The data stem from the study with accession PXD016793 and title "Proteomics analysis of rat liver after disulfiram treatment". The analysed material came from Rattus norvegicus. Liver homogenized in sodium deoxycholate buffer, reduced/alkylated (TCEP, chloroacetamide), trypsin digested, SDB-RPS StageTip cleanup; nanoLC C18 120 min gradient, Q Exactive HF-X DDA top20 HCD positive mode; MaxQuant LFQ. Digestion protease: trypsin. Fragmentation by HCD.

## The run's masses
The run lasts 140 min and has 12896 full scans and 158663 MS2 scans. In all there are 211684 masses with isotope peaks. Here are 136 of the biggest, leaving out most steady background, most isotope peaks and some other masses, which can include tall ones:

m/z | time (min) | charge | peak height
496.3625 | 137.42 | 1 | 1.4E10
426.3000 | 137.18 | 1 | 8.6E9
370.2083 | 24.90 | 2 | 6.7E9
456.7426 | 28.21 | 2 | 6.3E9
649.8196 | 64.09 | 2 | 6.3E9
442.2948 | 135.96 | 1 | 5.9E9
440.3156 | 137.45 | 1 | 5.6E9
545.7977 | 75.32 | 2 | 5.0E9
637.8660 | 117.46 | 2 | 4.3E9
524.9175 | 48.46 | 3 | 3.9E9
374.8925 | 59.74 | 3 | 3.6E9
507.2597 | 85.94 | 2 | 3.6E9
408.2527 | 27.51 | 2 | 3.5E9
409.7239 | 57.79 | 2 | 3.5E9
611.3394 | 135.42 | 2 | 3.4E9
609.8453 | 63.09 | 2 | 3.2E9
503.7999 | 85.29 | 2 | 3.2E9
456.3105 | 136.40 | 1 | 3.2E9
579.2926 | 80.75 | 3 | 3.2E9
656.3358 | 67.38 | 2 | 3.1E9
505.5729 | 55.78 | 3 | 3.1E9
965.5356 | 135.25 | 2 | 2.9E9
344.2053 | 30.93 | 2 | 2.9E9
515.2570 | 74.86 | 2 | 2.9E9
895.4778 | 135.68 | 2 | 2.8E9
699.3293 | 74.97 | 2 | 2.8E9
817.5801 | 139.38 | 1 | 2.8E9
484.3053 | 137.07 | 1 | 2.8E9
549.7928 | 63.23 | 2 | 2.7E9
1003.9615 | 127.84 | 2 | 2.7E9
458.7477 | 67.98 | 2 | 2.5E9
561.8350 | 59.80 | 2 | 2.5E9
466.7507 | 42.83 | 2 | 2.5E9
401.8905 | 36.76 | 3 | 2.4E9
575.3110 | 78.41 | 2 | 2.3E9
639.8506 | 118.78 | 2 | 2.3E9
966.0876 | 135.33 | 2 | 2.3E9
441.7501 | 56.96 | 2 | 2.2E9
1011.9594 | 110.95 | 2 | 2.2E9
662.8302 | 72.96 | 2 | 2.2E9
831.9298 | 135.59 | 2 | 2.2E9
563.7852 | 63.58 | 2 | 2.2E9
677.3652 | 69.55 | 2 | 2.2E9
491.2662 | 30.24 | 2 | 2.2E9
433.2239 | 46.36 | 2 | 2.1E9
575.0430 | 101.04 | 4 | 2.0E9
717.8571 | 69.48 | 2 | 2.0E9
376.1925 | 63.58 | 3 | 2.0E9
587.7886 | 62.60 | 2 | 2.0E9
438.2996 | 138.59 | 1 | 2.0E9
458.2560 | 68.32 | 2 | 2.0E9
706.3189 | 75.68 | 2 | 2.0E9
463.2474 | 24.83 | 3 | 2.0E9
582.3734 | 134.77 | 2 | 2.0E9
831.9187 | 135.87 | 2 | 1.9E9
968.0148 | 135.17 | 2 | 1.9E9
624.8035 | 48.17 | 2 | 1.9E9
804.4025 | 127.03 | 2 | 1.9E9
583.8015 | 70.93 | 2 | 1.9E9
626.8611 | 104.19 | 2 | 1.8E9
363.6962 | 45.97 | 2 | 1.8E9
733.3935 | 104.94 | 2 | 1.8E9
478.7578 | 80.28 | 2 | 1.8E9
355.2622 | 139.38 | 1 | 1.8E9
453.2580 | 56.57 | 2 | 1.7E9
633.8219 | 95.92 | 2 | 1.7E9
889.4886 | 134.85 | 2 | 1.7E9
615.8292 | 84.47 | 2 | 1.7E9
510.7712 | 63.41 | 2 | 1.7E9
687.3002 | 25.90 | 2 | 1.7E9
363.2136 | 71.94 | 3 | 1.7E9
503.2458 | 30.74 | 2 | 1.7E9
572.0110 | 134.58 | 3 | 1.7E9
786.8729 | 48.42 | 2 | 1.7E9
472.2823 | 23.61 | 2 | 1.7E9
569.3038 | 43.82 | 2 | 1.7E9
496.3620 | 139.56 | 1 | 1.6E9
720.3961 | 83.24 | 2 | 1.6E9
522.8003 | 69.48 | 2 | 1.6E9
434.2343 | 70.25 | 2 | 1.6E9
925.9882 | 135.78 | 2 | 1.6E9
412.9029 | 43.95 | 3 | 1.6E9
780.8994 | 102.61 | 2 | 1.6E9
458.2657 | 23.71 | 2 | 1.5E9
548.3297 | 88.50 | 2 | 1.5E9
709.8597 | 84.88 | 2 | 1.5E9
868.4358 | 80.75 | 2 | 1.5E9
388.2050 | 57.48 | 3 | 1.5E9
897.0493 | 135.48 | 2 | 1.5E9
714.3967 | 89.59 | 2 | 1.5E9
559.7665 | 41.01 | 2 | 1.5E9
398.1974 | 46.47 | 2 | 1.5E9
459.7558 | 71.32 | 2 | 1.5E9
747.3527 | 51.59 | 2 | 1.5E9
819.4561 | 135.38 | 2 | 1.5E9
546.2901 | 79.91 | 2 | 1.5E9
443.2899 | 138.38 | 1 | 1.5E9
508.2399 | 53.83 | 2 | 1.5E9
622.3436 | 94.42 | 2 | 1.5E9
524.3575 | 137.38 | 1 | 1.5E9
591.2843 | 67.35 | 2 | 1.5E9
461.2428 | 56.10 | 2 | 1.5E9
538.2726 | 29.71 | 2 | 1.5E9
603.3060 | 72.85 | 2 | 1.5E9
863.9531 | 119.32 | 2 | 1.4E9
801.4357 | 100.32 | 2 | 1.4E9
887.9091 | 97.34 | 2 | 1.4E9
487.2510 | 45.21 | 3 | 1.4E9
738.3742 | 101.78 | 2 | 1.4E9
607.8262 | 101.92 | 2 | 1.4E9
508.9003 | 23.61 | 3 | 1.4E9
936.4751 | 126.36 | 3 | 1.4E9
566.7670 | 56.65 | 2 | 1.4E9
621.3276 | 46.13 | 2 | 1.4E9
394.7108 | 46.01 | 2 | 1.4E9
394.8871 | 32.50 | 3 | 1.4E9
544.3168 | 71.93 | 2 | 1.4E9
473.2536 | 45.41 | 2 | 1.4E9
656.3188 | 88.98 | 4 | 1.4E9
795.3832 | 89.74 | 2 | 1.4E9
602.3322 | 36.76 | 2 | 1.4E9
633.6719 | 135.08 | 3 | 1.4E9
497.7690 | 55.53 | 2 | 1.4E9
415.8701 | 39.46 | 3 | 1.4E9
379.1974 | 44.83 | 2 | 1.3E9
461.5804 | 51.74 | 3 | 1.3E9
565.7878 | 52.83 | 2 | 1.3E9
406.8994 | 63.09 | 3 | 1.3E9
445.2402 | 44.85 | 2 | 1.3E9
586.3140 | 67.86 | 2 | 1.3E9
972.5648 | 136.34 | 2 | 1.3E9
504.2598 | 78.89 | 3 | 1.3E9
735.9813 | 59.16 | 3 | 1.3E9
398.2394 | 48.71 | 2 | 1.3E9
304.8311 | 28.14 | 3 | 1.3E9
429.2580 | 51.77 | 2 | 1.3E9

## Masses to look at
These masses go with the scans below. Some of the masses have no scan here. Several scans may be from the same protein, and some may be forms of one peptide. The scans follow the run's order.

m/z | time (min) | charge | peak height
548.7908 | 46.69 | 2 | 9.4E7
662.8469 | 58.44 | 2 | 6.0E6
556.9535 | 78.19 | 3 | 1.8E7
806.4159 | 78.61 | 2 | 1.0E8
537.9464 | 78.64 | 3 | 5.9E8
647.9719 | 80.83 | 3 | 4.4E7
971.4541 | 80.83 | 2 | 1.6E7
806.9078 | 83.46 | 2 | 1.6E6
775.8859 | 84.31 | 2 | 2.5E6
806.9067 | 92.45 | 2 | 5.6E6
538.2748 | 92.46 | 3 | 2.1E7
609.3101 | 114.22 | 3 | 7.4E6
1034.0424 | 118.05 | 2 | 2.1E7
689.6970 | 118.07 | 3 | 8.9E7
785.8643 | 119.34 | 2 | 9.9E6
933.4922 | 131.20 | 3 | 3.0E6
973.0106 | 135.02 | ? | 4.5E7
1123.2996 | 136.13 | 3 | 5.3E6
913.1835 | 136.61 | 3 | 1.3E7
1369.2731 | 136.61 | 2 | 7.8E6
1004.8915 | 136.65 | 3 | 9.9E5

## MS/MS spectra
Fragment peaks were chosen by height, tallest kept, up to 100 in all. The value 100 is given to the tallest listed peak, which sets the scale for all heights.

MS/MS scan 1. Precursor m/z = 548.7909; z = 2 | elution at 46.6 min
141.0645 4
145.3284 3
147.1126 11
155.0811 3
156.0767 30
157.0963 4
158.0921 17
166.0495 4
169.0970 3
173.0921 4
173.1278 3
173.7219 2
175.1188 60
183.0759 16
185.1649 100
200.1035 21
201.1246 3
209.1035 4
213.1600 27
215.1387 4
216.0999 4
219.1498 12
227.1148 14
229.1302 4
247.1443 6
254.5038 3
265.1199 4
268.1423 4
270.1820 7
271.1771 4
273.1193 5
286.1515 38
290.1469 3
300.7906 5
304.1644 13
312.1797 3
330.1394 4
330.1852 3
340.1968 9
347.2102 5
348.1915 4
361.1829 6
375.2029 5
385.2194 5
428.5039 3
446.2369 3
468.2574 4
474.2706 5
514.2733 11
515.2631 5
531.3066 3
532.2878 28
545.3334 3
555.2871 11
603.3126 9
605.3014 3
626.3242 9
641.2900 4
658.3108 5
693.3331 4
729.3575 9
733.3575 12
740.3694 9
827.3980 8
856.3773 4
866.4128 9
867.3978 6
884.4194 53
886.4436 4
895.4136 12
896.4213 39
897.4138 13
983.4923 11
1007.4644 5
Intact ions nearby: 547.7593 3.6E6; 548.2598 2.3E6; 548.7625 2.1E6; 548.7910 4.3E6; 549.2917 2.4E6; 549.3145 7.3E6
Potential peptides:
* IVGSNASQLAH | 0.99
Assigned peaks:
* 185.1649 = a2
* 884.4194 = y9
* 156.0767 = y1
* 213.1600 = b2
* 227.1148 = y2
* 555.2871 = y5
* 983.4923 = y10
* 626.3242 = y6
* 740.3694 = y7
* 340.1968 = y3
* 866.4128 = y9-H2O
* 827.3980 = y8
* 270.1820 = b3
* 867.3978 = y9-NH3
* 273.1193 = int(SNA)
* 330.1394 = int(GSNA)
* 209.1035 = y2-H2O
* 468.2574 = y4

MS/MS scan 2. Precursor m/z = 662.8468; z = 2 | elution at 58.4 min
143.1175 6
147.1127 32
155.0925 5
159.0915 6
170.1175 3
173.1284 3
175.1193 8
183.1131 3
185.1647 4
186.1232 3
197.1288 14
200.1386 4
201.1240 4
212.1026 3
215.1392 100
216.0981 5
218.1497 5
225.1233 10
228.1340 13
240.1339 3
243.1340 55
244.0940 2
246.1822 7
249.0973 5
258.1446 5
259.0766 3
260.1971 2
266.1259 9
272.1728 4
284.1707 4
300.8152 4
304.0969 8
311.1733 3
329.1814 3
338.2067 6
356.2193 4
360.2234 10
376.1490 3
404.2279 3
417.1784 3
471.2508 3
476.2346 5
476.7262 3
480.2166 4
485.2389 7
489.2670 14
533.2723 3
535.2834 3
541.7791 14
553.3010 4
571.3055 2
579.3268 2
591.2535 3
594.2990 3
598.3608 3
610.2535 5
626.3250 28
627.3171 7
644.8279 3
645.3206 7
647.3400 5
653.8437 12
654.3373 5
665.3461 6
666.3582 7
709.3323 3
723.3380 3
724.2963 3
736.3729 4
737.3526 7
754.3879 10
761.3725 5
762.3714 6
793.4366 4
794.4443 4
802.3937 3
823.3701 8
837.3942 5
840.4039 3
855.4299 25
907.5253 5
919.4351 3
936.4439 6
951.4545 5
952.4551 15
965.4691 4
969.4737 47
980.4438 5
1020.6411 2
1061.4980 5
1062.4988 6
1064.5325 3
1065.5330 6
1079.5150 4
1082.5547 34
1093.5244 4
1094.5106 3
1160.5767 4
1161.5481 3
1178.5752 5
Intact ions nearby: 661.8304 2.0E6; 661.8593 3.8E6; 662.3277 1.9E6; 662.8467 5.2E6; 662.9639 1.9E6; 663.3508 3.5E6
Potential peptides:
* EIINTQHENVK | 0.99
Assigned peaks:
* 215.1392 = a2
* 243.1340 = b2
* 969.4737 = y8
* 1082.5547 = y9
* 147.1127 = y1
* 626.3250 = y5
* 855.4299 = y7
* 952.4551 = y8-NH3
* 541.7791 = y9^2
* 489.2670 = y4
* 228.1340 = int(IN)
* 653.8437 = precursor-H2O^2
* 754.3879 = y6
* 225.1233 = b2-H2O
* 360.2234 = y3
* 266.1259 = int(QH)
* 246.1822 = y2
* 737.3526 = y6-NH3
* 485.2389 = y8^2
* 1065.5330 = y9-NH3
* 338.2067 = b3-H2O
* 1062.4988 = b9-NH3
* 216.0981 = int(NT)
* 1061.4980 = b9-H2O
* 654.3373 = precursor-NH3^2
* 1178.5752 = b10
* 476.2346 = y8-H2O^2
* 951.4545 = y8-H2O
* 480.2166 = int(HENV)
* 1079.5150 = b9
* 200.1386 = int(IN-CO)
* 553.3010 = b5-H2O
* 356.2193 = b3
* 965.4691 = b8
* 736.3729 = y6-H2O
* 1160.5767 = b10-H2O
* 329.1814 = int(INT)
* 471.2508 = y4-H2O
* 1161.5481 = b10-NH3
* 533.2723 = y9-NH3^2
* 1064.5325 = y9-H2O
* 311.1733 = int(INT-H2O)
* 476.7262 = y8-NH3^2
* 571.3055 = b5
* 244.0940 = int(EN)

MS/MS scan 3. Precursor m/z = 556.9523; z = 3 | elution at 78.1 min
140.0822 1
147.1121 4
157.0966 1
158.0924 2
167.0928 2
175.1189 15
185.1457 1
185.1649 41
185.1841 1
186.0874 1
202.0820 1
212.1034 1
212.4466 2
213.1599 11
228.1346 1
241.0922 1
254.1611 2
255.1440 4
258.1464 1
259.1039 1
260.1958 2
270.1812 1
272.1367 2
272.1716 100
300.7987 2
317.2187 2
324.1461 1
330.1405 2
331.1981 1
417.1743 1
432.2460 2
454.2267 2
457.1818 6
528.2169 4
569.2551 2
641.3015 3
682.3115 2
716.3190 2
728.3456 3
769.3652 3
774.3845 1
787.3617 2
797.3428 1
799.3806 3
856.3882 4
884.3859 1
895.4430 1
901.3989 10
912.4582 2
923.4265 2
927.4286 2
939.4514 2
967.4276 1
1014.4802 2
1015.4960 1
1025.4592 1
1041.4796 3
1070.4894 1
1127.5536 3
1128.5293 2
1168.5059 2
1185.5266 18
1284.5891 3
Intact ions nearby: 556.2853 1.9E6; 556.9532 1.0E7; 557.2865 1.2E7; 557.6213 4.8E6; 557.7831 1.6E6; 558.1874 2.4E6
Relative to scan 1, this peptide measures about 572.27 Da heavier. The peaks in common include scan 1's b2 and b3. Shifted by that mass: that scan's y1 to 728.3456 (y5 here), y2 to 799.3806 (y6 here), y3 to 912.4582 (y7 here), y5 to 1127.5536 (y9 here).
Potential peptides:
* IVGSNASQLAH(cam)FDPR | 0.70
Assigned peaks:
* 272.1716 = y2
* 185.1649 = a2
* 175.1189 = y1
* 213.1599 = b2
* 457.1818 = int(H(cam)FD)
* 255.1440 = y2-NH3
* 528.2169 = int(AH(cam)FD)
* 728.3456 = y5
* 799.3806 = y6
* 1127.5536 = y9
* 158.0924 = y1-NH3
* 912.4582 = y7
* 254.1611 = y2-H2O
* 330.1405 = int(GSNA)
* 454.2267 = b5-NH3
* 186.0874 = int(NA)
* 157.0966 = int(VG)
* 259.1039 = int(GSN)
* 270.1812 = b3
* 895.4430 = y7-NH3
* 202.0820 = int(SN)
* 241.0922 = int(GSN-H2O)

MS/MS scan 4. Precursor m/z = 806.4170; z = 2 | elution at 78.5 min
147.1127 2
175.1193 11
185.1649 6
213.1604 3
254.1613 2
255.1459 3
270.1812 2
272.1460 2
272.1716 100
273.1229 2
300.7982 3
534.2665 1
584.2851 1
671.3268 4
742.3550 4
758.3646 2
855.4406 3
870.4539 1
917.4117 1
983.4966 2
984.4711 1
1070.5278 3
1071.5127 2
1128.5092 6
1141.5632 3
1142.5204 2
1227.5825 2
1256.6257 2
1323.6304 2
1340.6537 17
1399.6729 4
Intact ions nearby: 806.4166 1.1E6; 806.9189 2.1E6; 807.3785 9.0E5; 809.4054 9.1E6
Compared with scan 1, the neutral mass is about 515.25 Da heavier. The peaks in common include that scan's b2 and b3. Moved by the same mass: that scan's y1 to 671.3268 (y5 here), y2 to 742.3550 (y6 here), y3 to 855.4406 (y7 here), y4 to 983.4966 (y8 here), y5 to 1070.5278 (y9 here).
Potential peptides:
* IVGSNASQLAHFDPR | 0.99
Assigned peaks:
* 272.1716 = y2
* 1340.6537 = b13
* 175.1193 = y1
* 185.1649 = a2
* 742.3550 = y6
* 1399.6729 = y13
* 671.3268 = y5
* 255.1459 = y2-NH3
* 1070.5278 = y9
* 213.1604 = b2
* 855.4406 = y7
* 1141.5632 = y10
* 254.1613 = y2-H2O
* 983.4966 = y8
* 1323.6304 = b13-NH3
* 270.1812 = b3
* 870.4539 = b9
* 534.2665 = y4

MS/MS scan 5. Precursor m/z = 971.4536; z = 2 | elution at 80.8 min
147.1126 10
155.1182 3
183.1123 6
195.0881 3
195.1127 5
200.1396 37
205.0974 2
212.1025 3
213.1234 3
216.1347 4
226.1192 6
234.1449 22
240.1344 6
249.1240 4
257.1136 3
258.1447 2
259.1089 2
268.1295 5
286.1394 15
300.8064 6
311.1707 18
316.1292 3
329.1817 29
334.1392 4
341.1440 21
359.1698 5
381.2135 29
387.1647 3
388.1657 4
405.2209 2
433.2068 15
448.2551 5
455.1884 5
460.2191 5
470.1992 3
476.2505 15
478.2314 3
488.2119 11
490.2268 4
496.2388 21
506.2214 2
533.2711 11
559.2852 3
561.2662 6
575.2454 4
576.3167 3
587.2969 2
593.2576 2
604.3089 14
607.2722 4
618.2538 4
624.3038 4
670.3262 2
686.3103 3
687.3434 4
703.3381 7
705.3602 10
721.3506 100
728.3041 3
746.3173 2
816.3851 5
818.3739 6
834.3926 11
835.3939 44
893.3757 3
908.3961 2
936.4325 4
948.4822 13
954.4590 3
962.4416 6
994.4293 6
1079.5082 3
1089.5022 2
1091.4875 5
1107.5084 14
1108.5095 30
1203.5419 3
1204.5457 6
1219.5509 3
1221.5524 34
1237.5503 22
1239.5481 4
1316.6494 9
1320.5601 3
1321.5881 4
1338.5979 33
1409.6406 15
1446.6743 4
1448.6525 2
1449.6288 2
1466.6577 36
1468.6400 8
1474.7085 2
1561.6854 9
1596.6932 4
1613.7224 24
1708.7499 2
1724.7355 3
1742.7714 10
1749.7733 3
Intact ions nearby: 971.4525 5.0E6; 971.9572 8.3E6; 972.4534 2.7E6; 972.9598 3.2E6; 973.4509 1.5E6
Potential peptides:
* AKEFGATEC(cam)INPQDFSK | 0.99
Assigned peaks:
* 721.3506 = y6
* 835.3939 = y7
* 200.1396 = b2
* 1466.6577 = y13
* 1221.5524 = b11
* 1338.5979 = y11
* 1108.5095 = y9
* 329.1817 = b3
* 381.2135 = y3
* 1613.7224 = y14
* 234.1449 = y2
* 1237.5503 = y10
* 496.2388 = y4
* 341.1440 = int(PQD)
* 311.1707 = b3-H2O
* 1409.6406 = y12
* 476.2505 = b4
* 604.3089 = b6
* 1107.5084 = b10
* 948.4822 = y8
* 488.2119 = int(PQDF)
* 533.2711 = b5
* 834.3926 = b8
* 705.3602 = b7
* 1742.7714 = y15
* 147.1126 = y1
* 1561.6854 = b14
* 703.3381 = y6-H2O
* 994.4293 = b9
* 240.1344 = int(KE-H2O)
* 818.3739 = y7-NH3
* 962.4416 = precursor-H2O^2
* 226.1192 = int(PQ)
* 183.1123 = b2-NH3
* 448.2551 = a4
* 1091.4875 = y9-NH3
* 455.1884 = int(NPQD)
* 816.3851 = b8-H2O
* 575.2454 = int(PQDFS)
* 216.1347 = y2-H2O
* 388.1657 = int(C(cam)IN)
* 607.2722 = y5-NH3
* 687.3434 = b7-H2O
* 624.3038 = y5
* 1446.6743 = b13
* 334.1392 = int(EFG)
* 1596.6932 = y14-NH3
* 576.3167 = a6
* 1203.5419 = b11-H2O
* 212.1025 = int(NP)
* 1219.5509 = y10-H2O
* 478.2314 = y4-H2O
* 316.1292 = int(EFG-H2O)
* 1448.6525 = y13-H2O
* 1708.7499 = b15
* 1449.6288 = y13-NH3
* 1089.5022 = b10-H2O
* 205.0974 = int(FG)
* 258.1447 = int(KE)

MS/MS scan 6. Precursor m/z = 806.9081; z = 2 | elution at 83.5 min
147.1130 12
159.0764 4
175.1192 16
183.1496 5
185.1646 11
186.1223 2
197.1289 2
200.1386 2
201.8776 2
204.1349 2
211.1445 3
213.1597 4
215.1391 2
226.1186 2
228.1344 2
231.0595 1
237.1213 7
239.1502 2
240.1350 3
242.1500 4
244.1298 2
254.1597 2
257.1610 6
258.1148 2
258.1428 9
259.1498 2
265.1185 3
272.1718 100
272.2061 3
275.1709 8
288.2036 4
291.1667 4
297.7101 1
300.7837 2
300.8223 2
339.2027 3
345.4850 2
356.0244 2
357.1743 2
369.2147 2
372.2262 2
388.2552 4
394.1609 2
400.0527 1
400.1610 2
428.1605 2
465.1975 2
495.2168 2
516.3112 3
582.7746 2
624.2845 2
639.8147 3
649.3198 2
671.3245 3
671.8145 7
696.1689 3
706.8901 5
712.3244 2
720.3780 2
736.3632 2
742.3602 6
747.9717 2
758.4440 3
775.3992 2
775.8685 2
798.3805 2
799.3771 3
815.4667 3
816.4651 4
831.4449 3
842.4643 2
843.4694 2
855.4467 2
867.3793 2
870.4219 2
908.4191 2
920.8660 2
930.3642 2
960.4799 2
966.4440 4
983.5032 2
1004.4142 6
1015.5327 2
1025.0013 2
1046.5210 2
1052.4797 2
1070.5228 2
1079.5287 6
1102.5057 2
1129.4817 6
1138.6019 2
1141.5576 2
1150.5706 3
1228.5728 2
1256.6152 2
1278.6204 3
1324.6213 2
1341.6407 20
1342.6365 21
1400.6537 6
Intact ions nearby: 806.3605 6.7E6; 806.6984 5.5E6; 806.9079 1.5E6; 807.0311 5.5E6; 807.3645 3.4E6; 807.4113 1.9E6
Against scan 4, this peptide measures about 0.98 Da heavier. Recurring here: that scan's y1, y2, y5, y6, y7, y8, y9 and y10. Moved by the same mass: scan 4's b13 to 1341.6407, y13 to 1400.6537.
Potential peptides:
* IVGSN(deam)ASQLAHFDPR | 0.98
Assigned peaks:
* 272.1718 = y2
* 1342.6365 = b13 iso1
* 1341.6407 = b13
* 175.1192 = y1
* 185.1646 = a2
* 742.3602 = y6
* 1400.6537 = y13
* 242.1500 = int(QL)
* 213.1597 = b2
* 159.0764 = int(AS)
* 671.3245 = y5
* 339.2027 = b4-H2O
* 1070.5228 = y9
* 1141.5576 = y10
* 1256.6152 = y11
* 1324.6213 = b13-NH3
* 983.5032 = y8
* 400.1610 = int(HFD)
* 254.1597 = y2-H2O
* 244.1298 = int(VGS)
* 226.1186 = int(VGS-H2O)
* 855.4467 = y7

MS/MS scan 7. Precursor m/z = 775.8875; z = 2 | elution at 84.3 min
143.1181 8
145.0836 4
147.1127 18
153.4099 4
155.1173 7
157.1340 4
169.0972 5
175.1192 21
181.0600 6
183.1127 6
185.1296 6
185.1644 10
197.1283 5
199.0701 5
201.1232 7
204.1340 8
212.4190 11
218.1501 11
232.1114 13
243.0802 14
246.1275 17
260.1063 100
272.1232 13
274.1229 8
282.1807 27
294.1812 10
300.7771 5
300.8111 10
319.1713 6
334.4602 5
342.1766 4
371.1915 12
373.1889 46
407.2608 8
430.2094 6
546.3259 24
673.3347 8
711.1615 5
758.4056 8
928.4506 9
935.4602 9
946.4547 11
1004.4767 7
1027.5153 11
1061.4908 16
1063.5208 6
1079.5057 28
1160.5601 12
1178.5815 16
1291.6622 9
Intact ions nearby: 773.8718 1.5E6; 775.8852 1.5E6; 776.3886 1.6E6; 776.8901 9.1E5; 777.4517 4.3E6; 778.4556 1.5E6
Potential peptides:
* VC(cam)IVGSGNW(diox)GSAIAK | 0.85
Assigned peaks:
* 260.1063 = b2
* 373.1889 = b3
* 1079.5057 = y11
* 546.3259 = y6
* 147.1127 = y1
* 246.1275 = int(C(cam)I-CO)
* 1061.4908 = y11-H2O
* 1178.5815 = y12
* 232.1114 = a2
* 1160.5601 = y12-H2O
* 218.1501 = y2
* 935.4602 = y9
* 1291.6622 = y13
* 274.1229 = int(C(cam)I)
* 673.3347 = b7
* 1004.4767 = y10-H2O
* 201.1232 = y2-NH3
* 185.1296 = int(AI)
* 430.2094 = int(C(cam)IVG)
* 157.1340 = int(AI-CO)

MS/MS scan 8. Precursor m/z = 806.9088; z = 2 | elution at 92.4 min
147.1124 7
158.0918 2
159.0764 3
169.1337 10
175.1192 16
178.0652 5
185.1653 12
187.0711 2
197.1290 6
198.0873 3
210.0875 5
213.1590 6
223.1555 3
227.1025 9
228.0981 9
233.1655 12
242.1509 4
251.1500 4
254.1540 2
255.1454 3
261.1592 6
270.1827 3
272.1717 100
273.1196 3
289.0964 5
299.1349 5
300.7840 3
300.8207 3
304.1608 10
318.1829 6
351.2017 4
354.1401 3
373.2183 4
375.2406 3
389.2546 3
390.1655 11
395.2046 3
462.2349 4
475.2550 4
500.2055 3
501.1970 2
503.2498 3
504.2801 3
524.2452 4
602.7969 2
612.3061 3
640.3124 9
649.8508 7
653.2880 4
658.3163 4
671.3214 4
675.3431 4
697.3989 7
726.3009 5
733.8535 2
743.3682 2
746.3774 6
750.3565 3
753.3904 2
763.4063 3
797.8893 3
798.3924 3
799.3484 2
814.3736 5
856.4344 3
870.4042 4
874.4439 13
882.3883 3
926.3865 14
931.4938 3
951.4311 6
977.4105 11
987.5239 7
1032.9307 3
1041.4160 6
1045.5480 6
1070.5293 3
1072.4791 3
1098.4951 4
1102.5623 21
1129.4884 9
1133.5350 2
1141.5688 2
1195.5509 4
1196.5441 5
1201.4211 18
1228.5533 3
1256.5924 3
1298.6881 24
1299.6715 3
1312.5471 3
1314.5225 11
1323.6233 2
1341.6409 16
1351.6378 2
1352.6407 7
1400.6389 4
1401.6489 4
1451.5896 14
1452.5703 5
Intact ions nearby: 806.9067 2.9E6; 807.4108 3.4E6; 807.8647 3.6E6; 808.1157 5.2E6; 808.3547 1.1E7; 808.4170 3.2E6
Same precursor as scan 6, but 9 min later. The peaks in common include that scan's b13, y1, y2, y5, y9, y10, y11 and y13.
Potential peptides:
* IVGSN(deam)ASQLAHFDPR | 0.98
Assigned peaks:
* 272.1717 = y2
* 175.1192 = y1
* 1341.6409 = b13
* 185.1653 = a2
* 213.1590 = b2
* 1401.6489 = y13 iso1
* 1400.6389 = y13
* 671.3214 = y5
* 1256.5924 = y11
* 798.3924 = precursor-NH3^2
* 255.1454 = y2-NH3
* 1070.5293 = y9
* 270.1827 = b3
* 797.8893 = precursor-H2O^2
* 750.3565 = y14^2
* 612.3061 = b7-H2O
* 158.0918 = y1-NH3
* 1323.6233 = b13-H2O
* 1141.5688 = y10

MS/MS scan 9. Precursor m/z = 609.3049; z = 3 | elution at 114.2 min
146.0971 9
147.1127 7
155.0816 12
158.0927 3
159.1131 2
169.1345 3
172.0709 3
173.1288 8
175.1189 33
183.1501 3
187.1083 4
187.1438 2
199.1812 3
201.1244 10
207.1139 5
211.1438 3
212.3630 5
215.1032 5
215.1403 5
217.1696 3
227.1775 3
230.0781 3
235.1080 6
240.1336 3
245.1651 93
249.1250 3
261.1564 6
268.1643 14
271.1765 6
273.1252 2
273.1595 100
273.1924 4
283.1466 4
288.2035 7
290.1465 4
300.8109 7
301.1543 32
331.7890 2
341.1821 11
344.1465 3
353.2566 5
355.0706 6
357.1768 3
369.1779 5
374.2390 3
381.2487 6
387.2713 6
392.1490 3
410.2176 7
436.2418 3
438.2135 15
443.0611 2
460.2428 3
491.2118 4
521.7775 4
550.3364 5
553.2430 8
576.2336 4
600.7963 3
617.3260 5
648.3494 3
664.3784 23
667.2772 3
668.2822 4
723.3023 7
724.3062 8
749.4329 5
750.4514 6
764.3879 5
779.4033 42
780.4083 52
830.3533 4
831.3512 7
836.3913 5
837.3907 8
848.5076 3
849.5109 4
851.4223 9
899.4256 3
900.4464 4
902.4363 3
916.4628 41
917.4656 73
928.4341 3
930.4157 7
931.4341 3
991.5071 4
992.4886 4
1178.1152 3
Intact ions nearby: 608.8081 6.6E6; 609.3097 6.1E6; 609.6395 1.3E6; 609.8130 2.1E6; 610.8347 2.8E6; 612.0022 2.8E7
Potential peptides:
* VDEFVTGNLSFDQINK | 0.90
Assigned peaks:
* 851.4223 = y7
* 147.1127 = y1
* 261.1564 = y2
* 617.3260 = y5
* 215.1032 = b2
* 764.3879 = y6
* 187.1083 = a2
* 491.2118 = b4
* 344.1465 = b3
* 374.2390 = y3

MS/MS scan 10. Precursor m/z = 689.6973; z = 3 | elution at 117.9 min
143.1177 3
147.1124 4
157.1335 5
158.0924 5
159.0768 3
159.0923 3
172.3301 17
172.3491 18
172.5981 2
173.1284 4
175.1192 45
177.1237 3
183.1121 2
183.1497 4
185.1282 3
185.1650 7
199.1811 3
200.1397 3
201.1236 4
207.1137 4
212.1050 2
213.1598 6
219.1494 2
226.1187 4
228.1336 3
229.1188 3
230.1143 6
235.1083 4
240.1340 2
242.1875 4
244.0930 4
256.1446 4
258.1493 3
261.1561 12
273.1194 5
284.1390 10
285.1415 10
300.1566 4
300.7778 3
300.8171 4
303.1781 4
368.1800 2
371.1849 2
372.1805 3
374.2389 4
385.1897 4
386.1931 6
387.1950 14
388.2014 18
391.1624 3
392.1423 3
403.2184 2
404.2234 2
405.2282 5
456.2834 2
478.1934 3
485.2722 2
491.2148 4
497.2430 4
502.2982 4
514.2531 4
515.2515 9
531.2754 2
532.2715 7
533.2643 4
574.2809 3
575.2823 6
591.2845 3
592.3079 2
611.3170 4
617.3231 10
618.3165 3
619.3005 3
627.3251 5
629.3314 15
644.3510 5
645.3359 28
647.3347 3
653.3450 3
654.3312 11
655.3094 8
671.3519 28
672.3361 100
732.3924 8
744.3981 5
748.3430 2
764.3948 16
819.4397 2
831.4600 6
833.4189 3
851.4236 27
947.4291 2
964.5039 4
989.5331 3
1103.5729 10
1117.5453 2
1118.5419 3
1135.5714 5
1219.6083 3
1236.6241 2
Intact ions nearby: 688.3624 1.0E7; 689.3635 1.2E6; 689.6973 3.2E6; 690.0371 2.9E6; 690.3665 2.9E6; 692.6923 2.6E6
Relative to scan 9, the neutral mass is about 241.18 Da heavier. Recurring here: scan 9's y1, y2, y3, y5, y6 and y7. Moved by the same mass: that scan's b2 to 456.2834 (b4 here), b4 to 732.3924 (b6 here).
Potential peptides:
* IKVDEFVTGNLSFDQINK | 0.99
Assigned peaks:
* 851.4236 = y7
* 764.3948 = y6
* 261.1561 = y2
* 617.3231 = y5
* 1103.5729 = b10
* 732.3924 = b6
* 831.4600 = b7
* 273.1194 = int(TGN)
* 1135.5714 = y10
* 147.1124 = y1
* 374.2389 = y3
* 964.5039 = y8
* 242.1875 = b2
* 502.2982 = y4
* 491.2148 = int(VDEF)
* 300.1566 = y5-H2O^2
* 833.4189 = y7-H2O
* 478.1934 = int(SFDQ)
* 1219.6083 = y11-NH3
* 391.1624 = int(FDQ)
* 989.5331 = b9
* 1118.5419 = y10-NH3
* 392.1423 = int(DEF)
* 485.2722 = y4-NH3
* 1236.6241 = y11
* 456.2834 = b4

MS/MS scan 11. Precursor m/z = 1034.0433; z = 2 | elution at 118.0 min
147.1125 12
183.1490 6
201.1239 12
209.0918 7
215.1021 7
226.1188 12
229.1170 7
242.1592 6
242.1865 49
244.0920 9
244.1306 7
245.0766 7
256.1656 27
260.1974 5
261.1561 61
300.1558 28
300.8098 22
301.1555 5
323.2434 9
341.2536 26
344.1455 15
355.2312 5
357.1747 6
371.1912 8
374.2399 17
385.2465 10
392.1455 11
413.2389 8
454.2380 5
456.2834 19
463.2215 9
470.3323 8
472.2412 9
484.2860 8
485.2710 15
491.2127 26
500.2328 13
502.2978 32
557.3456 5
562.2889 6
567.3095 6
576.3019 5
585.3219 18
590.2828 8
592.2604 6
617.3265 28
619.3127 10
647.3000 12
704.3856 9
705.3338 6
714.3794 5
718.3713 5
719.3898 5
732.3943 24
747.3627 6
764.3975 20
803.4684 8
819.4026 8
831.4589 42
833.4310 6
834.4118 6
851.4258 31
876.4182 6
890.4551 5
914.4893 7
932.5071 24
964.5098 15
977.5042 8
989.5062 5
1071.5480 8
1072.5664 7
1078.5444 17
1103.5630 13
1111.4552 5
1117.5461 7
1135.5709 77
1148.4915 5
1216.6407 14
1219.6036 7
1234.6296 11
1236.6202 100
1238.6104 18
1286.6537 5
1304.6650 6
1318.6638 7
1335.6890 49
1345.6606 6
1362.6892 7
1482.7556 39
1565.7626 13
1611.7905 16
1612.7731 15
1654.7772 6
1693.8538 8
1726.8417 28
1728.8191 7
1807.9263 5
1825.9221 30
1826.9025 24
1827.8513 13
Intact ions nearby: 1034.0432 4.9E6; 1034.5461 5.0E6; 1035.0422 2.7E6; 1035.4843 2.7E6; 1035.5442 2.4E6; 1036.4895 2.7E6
The same neutral mass as scan 10, in a different charge state and at about the same time. The peaks in common include that scan's y3, y4, y5, y6, y7, y8, y10 and y11.
Potential peptides:
* IKVDEFVTGNLSFDQINK | 0.99
Assigned peaks:
* 1236.6202 = y11
* 1135.5709 = y10
* 261.1561 = y2
* 1335.6890 = y12
* 242.1865 = b2
* 831.4589 = b7
* 1482.7556 = y13
* 502.2978 = y4
* 851.4258 = y7
* 1825.9221 = y16
* 617.3265 = y5
* 1726.8417 = y15
* 341.2536 = b3
* 491.2127 = int(VDEF)
* 732.3943 = b6
* 932.5071 = b8
* 764.3975 = y6
* 456.2834 = b4
* 585.3219 = b5
* 1078.5444 = y9
* 374.2399 = y3
* 1611.7905 = y14
* 344.1455 = int(VDE)
* 964.5098 = y8
* 485.2710 = y4-NH3
* 1216.6407 = b11
* 1565.7626 = b14
* 1103.5630 = b10
* 147.1125 = y1
* 201.1239 = int(VT)
* 392.1455 = int(DEF)
* 244.0920 = int(DQ)
* 463.2215 = int(LSFD)
* 323.2434 = b3-H2O
* 472.2412 = int(KVDE)
* 803.4684 = a7
* 1693.8538 = b15
* 977.5042 = y17^2
* 484.2860 = y4-H2O
* 244.1306 = y2-NH3
* 1219.6036 = y11-NH3
* 215.1021 = int(VD)
* 1117.5461 = y10-H2O
* 1318.6638 = y12-NH3
* 245.0766 = int(DE)
* 914.4893 = b8-H2O
* 834.4118 = y7-NH3
* 357.1747 = int(DQI)
* 747.3627 = y6-NH3
* 567.3095 = b5-H2O
* 714.3794 = b6-H2O
* 1286.6537 = b12-NH3
Probably co-isolated: AIDIYEQVGTSAM(ox)DSPLLK [z=2] - y2 260.1974, b3 300.1558, b4 413.2389, y4 470.3323, b5 576.3019, y12 1234.6296, y13 1362.6892

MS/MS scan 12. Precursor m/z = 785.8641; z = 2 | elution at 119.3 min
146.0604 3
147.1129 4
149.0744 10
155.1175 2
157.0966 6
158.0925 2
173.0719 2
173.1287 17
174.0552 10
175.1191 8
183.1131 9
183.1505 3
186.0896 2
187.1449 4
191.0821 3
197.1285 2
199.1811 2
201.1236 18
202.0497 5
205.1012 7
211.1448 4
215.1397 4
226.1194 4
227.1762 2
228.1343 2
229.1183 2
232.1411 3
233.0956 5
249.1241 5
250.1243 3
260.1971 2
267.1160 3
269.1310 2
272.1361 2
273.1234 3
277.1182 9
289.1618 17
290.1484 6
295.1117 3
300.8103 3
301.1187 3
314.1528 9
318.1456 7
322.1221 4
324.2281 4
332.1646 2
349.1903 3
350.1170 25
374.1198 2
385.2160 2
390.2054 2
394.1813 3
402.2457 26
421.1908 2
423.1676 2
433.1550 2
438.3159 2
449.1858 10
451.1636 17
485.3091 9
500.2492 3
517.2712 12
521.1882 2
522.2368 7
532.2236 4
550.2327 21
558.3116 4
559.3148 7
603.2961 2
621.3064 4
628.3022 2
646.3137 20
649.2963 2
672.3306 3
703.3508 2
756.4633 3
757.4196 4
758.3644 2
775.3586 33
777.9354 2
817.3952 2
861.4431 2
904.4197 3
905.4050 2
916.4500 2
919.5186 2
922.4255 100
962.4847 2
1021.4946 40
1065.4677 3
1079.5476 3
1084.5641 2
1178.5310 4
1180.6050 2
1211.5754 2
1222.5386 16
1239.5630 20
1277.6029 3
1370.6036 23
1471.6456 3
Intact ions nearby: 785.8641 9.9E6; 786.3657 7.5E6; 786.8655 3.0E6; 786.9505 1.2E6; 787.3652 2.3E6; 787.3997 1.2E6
Potential peptides:
* VTMW(diox)VFEEDIGGR | 0.90
Assigned peaks:
* 922.4255 = y8
* 1021.4946 = y9
* 775.3586 = y7
* 402.2457 = y4
* 350.1170 = int(MW(diox))
* 1370.6036 = y11
* 550.2327 = b4
* 1239.5630 = y10
* 646.3137 = y6
* 201.1236 = b2
* 451.1636 = int(TMW(diox))
* 173.1287 = a2
* 289.1618 = y3
* 1222.5386 = y10-NH3
* 517.2712 = y5
* 449.1858 = int(MW(diox)V)
* 314.1528 = b3-H2O
* 277.1182 = int(FE)
* 183.1131 = b2-H2O
* 175.1191 = y1
* 522.2368 = a4
* 205.1012 = int(TM-CO)
* 318.1456 = int(W(diox)V)
* 290.1484 = int(W(diox)V-CO)
* 249.1241 = int(FE-CO)
* 233.0956 = int(TM)
* 322.1221 = int(MW(diox)-CO)
* 621.3064 = a5
* 532.2236 = b4-H2O
* 904.4197 = y8-H2O
* 1471.6456 = y12
* 232.1411 = y2
* 500.2492 = y5-NH3
* 228.1343 = int(IGG)
* 521.1882 = int(FEED)
* 649.2963 = b5
* 905.4050 = y8-NH3
* 158.0925 = y1-NH3
* 628.3022 = y6-H2O
* 272.1361 = y3-NH3
* 385.2160 = y4-NH3
* 332.1646 = b3
* 433.1550 = int(TMW(diox)-H2O)
* 229.1183 = int(DI)
* 374.1198 = int(EED)

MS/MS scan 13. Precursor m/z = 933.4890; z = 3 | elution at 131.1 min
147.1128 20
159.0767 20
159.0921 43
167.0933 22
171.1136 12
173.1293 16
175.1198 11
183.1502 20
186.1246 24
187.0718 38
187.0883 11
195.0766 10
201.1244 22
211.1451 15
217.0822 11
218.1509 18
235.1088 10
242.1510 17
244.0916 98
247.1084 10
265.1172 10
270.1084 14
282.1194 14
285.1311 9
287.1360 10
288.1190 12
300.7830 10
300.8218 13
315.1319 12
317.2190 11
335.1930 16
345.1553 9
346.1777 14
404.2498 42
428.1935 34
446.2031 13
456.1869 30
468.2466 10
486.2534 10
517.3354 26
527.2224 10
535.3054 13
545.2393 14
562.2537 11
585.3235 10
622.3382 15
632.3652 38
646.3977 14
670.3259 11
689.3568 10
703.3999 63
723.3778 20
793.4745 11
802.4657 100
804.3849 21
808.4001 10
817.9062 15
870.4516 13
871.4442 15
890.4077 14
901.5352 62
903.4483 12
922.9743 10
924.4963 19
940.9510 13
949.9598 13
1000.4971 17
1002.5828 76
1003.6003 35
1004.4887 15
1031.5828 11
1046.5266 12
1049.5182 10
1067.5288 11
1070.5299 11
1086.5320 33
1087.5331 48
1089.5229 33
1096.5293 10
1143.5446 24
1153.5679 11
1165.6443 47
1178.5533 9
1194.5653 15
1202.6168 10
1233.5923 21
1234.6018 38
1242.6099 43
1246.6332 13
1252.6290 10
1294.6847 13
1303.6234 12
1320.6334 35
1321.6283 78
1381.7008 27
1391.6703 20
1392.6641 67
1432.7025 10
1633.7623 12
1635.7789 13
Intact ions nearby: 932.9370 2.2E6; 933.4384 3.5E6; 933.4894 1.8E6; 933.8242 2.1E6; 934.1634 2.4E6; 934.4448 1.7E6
Potential peptides:
* GKPILHFMGTSTFSEYTVVADISVAK | 0.99
Assigned peaks:
* 802.4657 = y8
* 1002.5828 = y10
* 703.3999 = y7
* 901.5352 = y9
* 1165.6443 = y11
* 404.2498 = y4
* 632.3652 = y6
* 517.3354 = y5
* 186.1246 = b2
* 201.1244 = y2-NH3
* 147.1128 = y1
* 218.1509 = y2
* 646.3977 = b6
* 940.9510 = b17-NH3^2
* 1294.6847 = y12
* 793.4745 = b7
* 317.2190 = y3
* 808.4001 = b15-H2O^2

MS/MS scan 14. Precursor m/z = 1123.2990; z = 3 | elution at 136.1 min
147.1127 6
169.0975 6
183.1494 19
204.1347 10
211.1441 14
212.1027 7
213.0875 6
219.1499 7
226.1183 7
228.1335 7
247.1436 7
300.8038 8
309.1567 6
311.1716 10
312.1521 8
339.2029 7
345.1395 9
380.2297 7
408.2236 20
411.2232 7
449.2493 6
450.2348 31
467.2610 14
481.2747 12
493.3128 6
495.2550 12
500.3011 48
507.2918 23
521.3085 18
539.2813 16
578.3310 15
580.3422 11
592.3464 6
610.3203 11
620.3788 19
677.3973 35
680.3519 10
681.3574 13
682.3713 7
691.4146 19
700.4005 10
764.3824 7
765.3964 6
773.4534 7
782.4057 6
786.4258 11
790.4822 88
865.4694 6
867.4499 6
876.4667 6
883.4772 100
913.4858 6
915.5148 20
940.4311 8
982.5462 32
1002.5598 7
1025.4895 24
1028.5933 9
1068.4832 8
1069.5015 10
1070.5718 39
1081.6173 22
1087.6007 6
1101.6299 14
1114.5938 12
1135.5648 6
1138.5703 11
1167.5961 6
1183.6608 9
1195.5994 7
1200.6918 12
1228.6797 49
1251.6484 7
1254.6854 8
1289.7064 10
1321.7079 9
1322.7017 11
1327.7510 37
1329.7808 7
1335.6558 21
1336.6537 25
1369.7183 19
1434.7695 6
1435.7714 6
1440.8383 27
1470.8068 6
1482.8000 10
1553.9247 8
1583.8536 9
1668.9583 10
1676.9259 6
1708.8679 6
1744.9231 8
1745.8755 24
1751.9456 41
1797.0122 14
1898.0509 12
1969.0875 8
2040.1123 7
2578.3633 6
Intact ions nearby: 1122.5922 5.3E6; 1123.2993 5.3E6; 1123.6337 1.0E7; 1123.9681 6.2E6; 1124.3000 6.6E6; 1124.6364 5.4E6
Potential peptides:
* LPPNVVAVPDVVQAATGADILVFVVPH(cam)QFIGK | 0.90
Assigned peaks:
* 883.4772 = y7
* 790.4822 = b8
* 1228.6797 = y10
* 1327.7510 = y11
* 982.5462 = y8
* 1440.8383 = y12
* 507.2918 = int(PPNVV)
* 1081.6173 = y9
* 408.2236 = int(PPNV)
* 620.3788 = b6
* 691.4146 = b7
* 183.1494 = a2
* 521.3085 = b5
* 539.2813 = int(PDVVQ)
* 578.3310 = int(PPNVVA)
* 1797.0122 = y16
* 211.1441 = b2
* 1101.6299 = b11
* 1200.6918 = b12
* 1898.0509 = y17
* 481.2747 = int(PNVVA)
* 786.4258 = y6
* 580.3422 = int(PNVVAV)
* 610.3203 = int(PDVVQA)
* 1668.9583 = y14
* 311.1716 = int(PNV)
* 680.3519 = int(PH(cam)QFI)
* 1289.7064 = y24^2
* 204.1347 = y2
* 1183.6608 = y22^2
* 345.1395 = int(TGAD)
* 1969.0875 = y18
* 1553.9247 = y13
* 411.2232 = int(VPDV)
* 247.1436 = int(VF)
* 212.1027 = int(PN)
* 228.1335 = int(VQ)
* 2040.1123 = y19
* 1002.5598 = b10
* 219.1499 = int(VF-CO)
* 773.4534 = b8-NH3
* 493.3128 = a5
* 213.0875 = int(PD)
* 309.1567 = int(PPN)
* 147.1127 = y1
* 592.3464 = y5

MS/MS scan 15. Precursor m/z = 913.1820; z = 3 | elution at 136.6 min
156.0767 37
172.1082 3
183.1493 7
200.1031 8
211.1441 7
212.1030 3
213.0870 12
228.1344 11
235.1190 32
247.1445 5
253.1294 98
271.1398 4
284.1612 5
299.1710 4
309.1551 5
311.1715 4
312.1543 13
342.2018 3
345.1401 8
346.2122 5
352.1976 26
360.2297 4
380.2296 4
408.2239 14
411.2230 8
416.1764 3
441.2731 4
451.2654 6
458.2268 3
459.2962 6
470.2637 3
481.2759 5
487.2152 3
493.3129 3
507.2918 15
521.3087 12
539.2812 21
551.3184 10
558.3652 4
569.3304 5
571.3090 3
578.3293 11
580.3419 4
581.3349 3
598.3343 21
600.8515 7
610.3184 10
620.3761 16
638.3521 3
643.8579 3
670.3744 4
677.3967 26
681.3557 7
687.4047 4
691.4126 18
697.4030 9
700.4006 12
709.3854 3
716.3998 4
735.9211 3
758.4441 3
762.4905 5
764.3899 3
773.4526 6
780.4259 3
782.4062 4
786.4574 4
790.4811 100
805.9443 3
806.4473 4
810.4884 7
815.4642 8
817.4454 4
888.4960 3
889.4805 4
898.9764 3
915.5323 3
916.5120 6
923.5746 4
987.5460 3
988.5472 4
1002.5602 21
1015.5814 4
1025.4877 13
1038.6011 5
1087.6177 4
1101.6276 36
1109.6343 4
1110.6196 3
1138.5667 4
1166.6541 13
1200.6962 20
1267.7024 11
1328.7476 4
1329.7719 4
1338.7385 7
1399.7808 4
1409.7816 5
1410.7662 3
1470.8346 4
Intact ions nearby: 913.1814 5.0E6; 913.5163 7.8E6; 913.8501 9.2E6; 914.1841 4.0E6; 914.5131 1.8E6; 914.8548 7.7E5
Compared with scan 14, the neutral mass is about 630.35 Da lighter. Shared peaks include scan 14's b2, b5, b6, b7, b8, b10, b11 and b12. Moved by the same mass: scan 14's y6 to 156.0767 (y1 here), y7 to 253.1294 (y2 here), y8 to 352.1976 (y3 here), y9 to 451.2654 (y4 here), y10 to 598.3343 (y5 here).
Potential peptides:
* LPPNVVAVPDVVQAATGADILVFVVPH | 0.98
Assigned peaks:
* 790.4811 = b8
* 253.1294 = y2
* 156.0767 = y1
* 1101.6276 = b11
* 235.1190 = y2-H2O
* 352.1976 = y3
* 598.3343 = y5
* 539.2812 = int(PDVVQ)
* 1002.5602 = b10
* 1200.6962 = b12
* 691.4126 = b7
* 620.3761 = b6
* 507.2918 = int(PPNVV)
* 408.2239 = int(PPNV)
* 1166.6541 = y11
* 312.1543 = int(VPD)
* 521.3087 = b5
* 213.0870 = int(PD)
* 228.1344 = int(VQ)
* 1267.7024 = y12
* 578.3293 = int(PPNVVA)
* 610.3184 = int(PDVVQA)
* 697.4030 = y6
* 411.2230 = int(VPDV)
* 345.1401 = int(TGAD)
* 200.1031 = int(QA)
* 183.1493 = a2
* 810.4884 = y7
* 211.1441 = b2
* 1338.7385 = y13
* 451.2654 = y4
* 773.4526 = b8-NH3
* 459.2962 = int(LVFV)
* 346.2122 = int(VFV)
* 309.1551 = int(PPN)
* 1038.6011 = y9
* 762.4905 = a8
* 1409.7816 = y14
* 247.1445 = int(VF)
* 481.2759 = int(PNVVA)
* 1328.7476 = b13
* 271.1398 = int(QAA)
* 580.3419 = int(PNVVAV)
* 311.1715 = int(PNV)
* 1470.8346 = b15
* 923.5746 = y8
* 299.1710 = int(VQA)
* 1109.6343 = y10
* 1399.7808 = b14
* 360.2297 = int(LVF)
* 441.2731 = int(DILV)
* 212.1030 = int(PN)
* 172.1082 = int(QA-CO)
* 493.3129 = a5
* 342.2018 = int(DIL)

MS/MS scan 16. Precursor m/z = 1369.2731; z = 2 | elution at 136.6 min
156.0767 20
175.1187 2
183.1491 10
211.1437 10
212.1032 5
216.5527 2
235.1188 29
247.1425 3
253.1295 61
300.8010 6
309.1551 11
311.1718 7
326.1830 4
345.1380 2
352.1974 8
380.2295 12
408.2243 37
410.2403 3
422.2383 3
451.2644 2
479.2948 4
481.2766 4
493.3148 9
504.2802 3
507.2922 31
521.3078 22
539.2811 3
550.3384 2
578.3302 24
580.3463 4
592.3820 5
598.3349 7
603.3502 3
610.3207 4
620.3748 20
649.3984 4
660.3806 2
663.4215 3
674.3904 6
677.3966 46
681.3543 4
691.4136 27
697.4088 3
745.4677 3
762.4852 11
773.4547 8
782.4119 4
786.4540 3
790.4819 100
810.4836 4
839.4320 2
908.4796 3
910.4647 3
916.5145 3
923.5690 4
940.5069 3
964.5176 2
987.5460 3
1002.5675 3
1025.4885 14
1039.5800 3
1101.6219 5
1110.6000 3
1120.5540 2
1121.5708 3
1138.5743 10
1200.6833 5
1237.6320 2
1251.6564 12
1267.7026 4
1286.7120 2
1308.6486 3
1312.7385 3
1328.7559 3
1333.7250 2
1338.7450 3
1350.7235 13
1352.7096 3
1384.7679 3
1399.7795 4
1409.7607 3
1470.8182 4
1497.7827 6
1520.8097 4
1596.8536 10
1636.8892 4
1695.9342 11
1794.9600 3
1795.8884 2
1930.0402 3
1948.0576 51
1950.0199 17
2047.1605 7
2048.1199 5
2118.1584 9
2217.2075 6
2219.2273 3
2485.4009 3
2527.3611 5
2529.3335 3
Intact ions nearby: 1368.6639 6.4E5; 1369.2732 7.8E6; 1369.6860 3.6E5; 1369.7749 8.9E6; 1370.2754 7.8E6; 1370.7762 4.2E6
The same neutral mass as scan 15, in a different charge state and at about the same time. The peaks in common include scan 15's y4, y5, y6, y7, y8, y12, y13 and y14.
Potential peptides:
* LPPNVVAVPDVVQAATGADILVFVVPH | 0.99
Assigned peaks:
* 790.4819 = b8
* 253.1295 = y2
* 1948.0576 = y19
* 408.2243 = int(PPNV)
* 507.2922 = int(PPNVV)
* 235.1188 = y2-H2O
* 691.4136 = b7
* 578.3302 = int(PPNVVA)
* 521.3078 = b5
* 620.3748 = b6
* 156.0767 = y1
* 762.4852 = a8
* 309.1551 = int(PPN)
* 211.1437 = b2
* 183.1491 = a2
* 2118.1584 = y21
* 493.3148 = a5
* 773.4547 = b8-NH3
* 352.1974 = y3
* 598.3349 = y5
* 311.1718 = int(PNV)
* 2217.2075 = y22
* 674.3904 = b7-NH3
* 592.3820 = a6
* 1200.6833 = b12
* 2527.3611 = y25
* 212.1032 = int(PN)
* 1101.6219 = b11
* 481.2766 = int(PNVVA)
* 1267.7026 = y12
* 1470.8182 = b15
* 1399.7795 = b14
* 1636.8892 = y16
* 610.3207 = int(PDVVQA)
* 580.3463 = int(PNVVAV)
* 1520.8097 = y15-NH3
* 923.5690 = y8
* 810.4836 = y7
* 539.2811 = int(PDVVQ)
* 422.2383 = b4
* 697.4088 = y6
* 663.4215 = a7
* 1409.7607 = y14
* 1930.0402 = y19-H2O
* 1338.7450 = y13
* 603.3502 = b6-NH3
* 504.2802 = b5-NH3
* 2485.4009 = b25
* 1312.7385 = y26^2
* 410.2403 = int(PNVV)
* 1328.7559 = b13
* 247.1425 = int(VF)
* 1002.5675 = b10
* 345.1380 = int(TGAD)
* 451.2644 = y4

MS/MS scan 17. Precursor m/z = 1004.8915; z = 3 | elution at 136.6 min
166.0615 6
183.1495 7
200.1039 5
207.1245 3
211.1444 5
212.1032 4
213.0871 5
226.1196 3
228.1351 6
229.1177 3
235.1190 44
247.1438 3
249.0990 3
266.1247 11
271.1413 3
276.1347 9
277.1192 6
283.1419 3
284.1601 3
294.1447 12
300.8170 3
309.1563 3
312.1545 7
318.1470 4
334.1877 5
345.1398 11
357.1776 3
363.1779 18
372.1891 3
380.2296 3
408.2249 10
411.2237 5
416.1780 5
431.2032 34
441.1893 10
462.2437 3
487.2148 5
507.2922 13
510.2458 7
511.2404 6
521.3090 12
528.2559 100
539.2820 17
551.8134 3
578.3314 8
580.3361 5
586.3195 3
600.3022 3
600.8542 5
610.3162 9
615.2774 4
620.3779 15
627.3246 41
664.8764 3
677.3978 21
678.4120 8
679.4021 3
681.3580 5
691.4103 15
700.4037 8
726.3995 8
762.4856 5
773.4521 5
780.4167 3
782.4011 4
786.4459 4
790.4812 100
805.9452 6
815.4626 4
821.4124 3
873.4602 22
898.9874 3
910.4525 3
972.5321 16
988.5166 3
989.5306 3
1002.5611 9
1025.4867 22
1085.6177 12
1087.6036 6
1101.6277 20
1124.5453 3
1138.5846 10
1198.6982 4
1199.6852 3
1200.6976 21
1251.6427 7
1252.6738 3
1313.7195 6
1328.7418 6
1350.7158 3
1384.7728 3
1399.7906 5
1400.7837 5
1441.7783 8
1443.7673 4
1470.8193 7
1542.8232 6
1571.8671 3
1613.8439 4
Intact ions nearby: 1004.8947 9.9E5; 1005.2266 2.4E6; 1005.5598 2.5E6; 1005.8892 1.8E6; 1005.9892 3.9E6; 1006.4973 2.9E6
Compared with scan 16, this peptide measures about 275.12 Da heavier. Shared peaks include that scan's b7, b8, b10, b11, b12, b13, b14 and b15. Shifted by that mass: scan 16's y1 to 431.2032 (y3 here), y2 to 528.2559 (y4 here), y3 to 627.3246 (y5 here), y4 to 726.3995 (y6 here), y5 to 873.4602 (y7 here).
Potential peptides:
* LPPNVVAVPDVVQAATGADILVFVVPHQF | 0.99
Assigned peaks:
* 528.2559 = y4
* 790.4812 = b8
* 235.1190 = int(PH)
* 627.3246 = y5
* 431.2032 = y3
* 873.4602 = y7
* 1200.6976 = b12
* 1101.6277 = b11
* 363.1779 = int(PHQ)
* 539.2820 = int(PDVVQ)
* 972.5321 = y8
* 691.4103 = b7
* 620.3779 = b6
* 507.2922 = int(PPNVV)
* 1085.6177 = y9
* 521.3090 = b5
* 294.1447 = y2
* 345.1398 = int(TGAD)
* 266.1247 = int(HQ)
* 408.2249 = int(PPNV)
* 276.1347 = y2-H2O
* 1002.5611 = b10
* 610.3162 = int(PDVVQA)
* 726.3995 = y6
* 1441.7783 = y13
* 578.3314 = int(PPNVVA)
* 510.2458 = y4-H2O
* 312.1545 = int(VPD)
* 183.1495 = a2
* 1470.8193 = b15
* 228.1351 = int(VQ)
* 1313.7195 = y11
* 1328.7418 = b13
* 1542.8232 = y14
* 277.1192 = y2-NH3
* 200.1039 = int(QA)
* 334.1877 = int(VPH)
* 411.2237 = int(VPDV)
* 211.1444 = b2
* 773.4521 = b8-NH3
* 213.0871 = int(PD)
* 1400.7837 = b14 iso1
* 1399.7906 = b14
* 762.4856 = a8
* 1613.8439 = y15
* 1198.6982 = y10
* 212.1032 = int(PN)
* 247.1438 = int(VF)
* 372.1891 = int(QAAT)
* 462.2437 = int(VPHQ)
* 207.1245 = int(PH-CO)
* 309.1563 = int(PPN)
* 1384.7728 = y12
* 1571.8671 = b16
* 271.1413 = int(QAA)
* 229.1177 = int(DI)
* 357.1776 = int(GADI)

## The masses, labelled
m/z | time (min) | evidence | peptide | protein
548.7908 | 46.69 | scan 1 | IVGSNASQLAH | Gpd1
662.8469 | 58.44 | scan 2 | EIINTQHENVK | Gpd1
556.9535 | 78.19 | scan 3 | IVGSNASQLAH(cam)FDPR (uncertain) | Gpd1, if the peptide is right
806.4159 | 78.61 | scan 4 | IVGSNASQLAHFDPR | Gpd1
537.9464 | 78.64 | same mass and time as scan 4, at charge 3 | IVGSNASQLAHFDPR | Gpd1
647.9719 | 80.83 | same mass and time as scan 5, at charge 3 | AKEFGATEC(cam)INPQDFSK | Adh4
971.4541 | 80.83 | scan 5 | AKEFGATEC(cam)INPQDFSK | Adh4
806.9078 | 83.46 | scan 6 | IVGSN(deam)ASQLAHFDPR | Gpd1
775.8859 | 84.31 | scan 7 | VC(cam)IVGSGNW(diox)GSAIAK | Gpd1
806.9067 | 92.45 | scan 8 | IVGSN(deam)ASQLAHFDPR | Gpd1
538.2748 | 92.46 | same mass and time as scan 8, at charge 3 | IVGSN(deam)ASQLAHFDPR | Gpd1
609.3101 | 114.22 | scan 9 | VDEFVTGNLSFDQINK | Adh4
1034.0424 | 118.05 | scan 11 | IKVDEFVTGNLSFDQINK | Adh4
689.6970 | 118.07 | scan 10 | IKVDEFVTGNLSFDQINK | Adh4
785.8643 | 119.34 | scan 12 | VTMW(diox)VFEEDIGGR | Gpd1
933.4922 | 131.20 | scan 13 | GKPILHFMGTSTFSEYTVVADISVAK | Adh4
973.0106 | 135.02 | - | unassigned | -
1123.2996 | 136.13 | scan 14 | LPPNVVAVPDVVQAATGADILVFVVPH(cam)QFIGK | Gpd1
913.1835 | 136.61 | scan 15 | LPPNVVAVPDVVQAATGADILVFVVPH | Gpd1
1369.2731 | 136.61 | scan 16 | LPPNVVAVPDVVQAATGADILVFVVPH | Gpd1
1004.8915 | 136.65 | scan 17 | LPPNVVAVPDVVQAATGADILVFVVPHQF | Gpd1

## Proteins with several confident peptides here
- Scans 1, 2, 4, 6, 7, 8, 12, 14, 15, 16 and 17: 8 peptides of Glycerol-3-phosphate dehydrogenase [NAD(+)], cytoplasmic (Gpd1, O35077). These scans cover residues 6-48, 52-62 and 69-100 of its 349 residues. Scan 3 may belong here too.
- Scans 5, 9, 10, 11 and 13: 4 peptides of Alcohol dehydrogenase class-3 (Adh4, Q7TQ90). These scans cover residues 628-653, 726-742 and 845-862 of its 872 residues.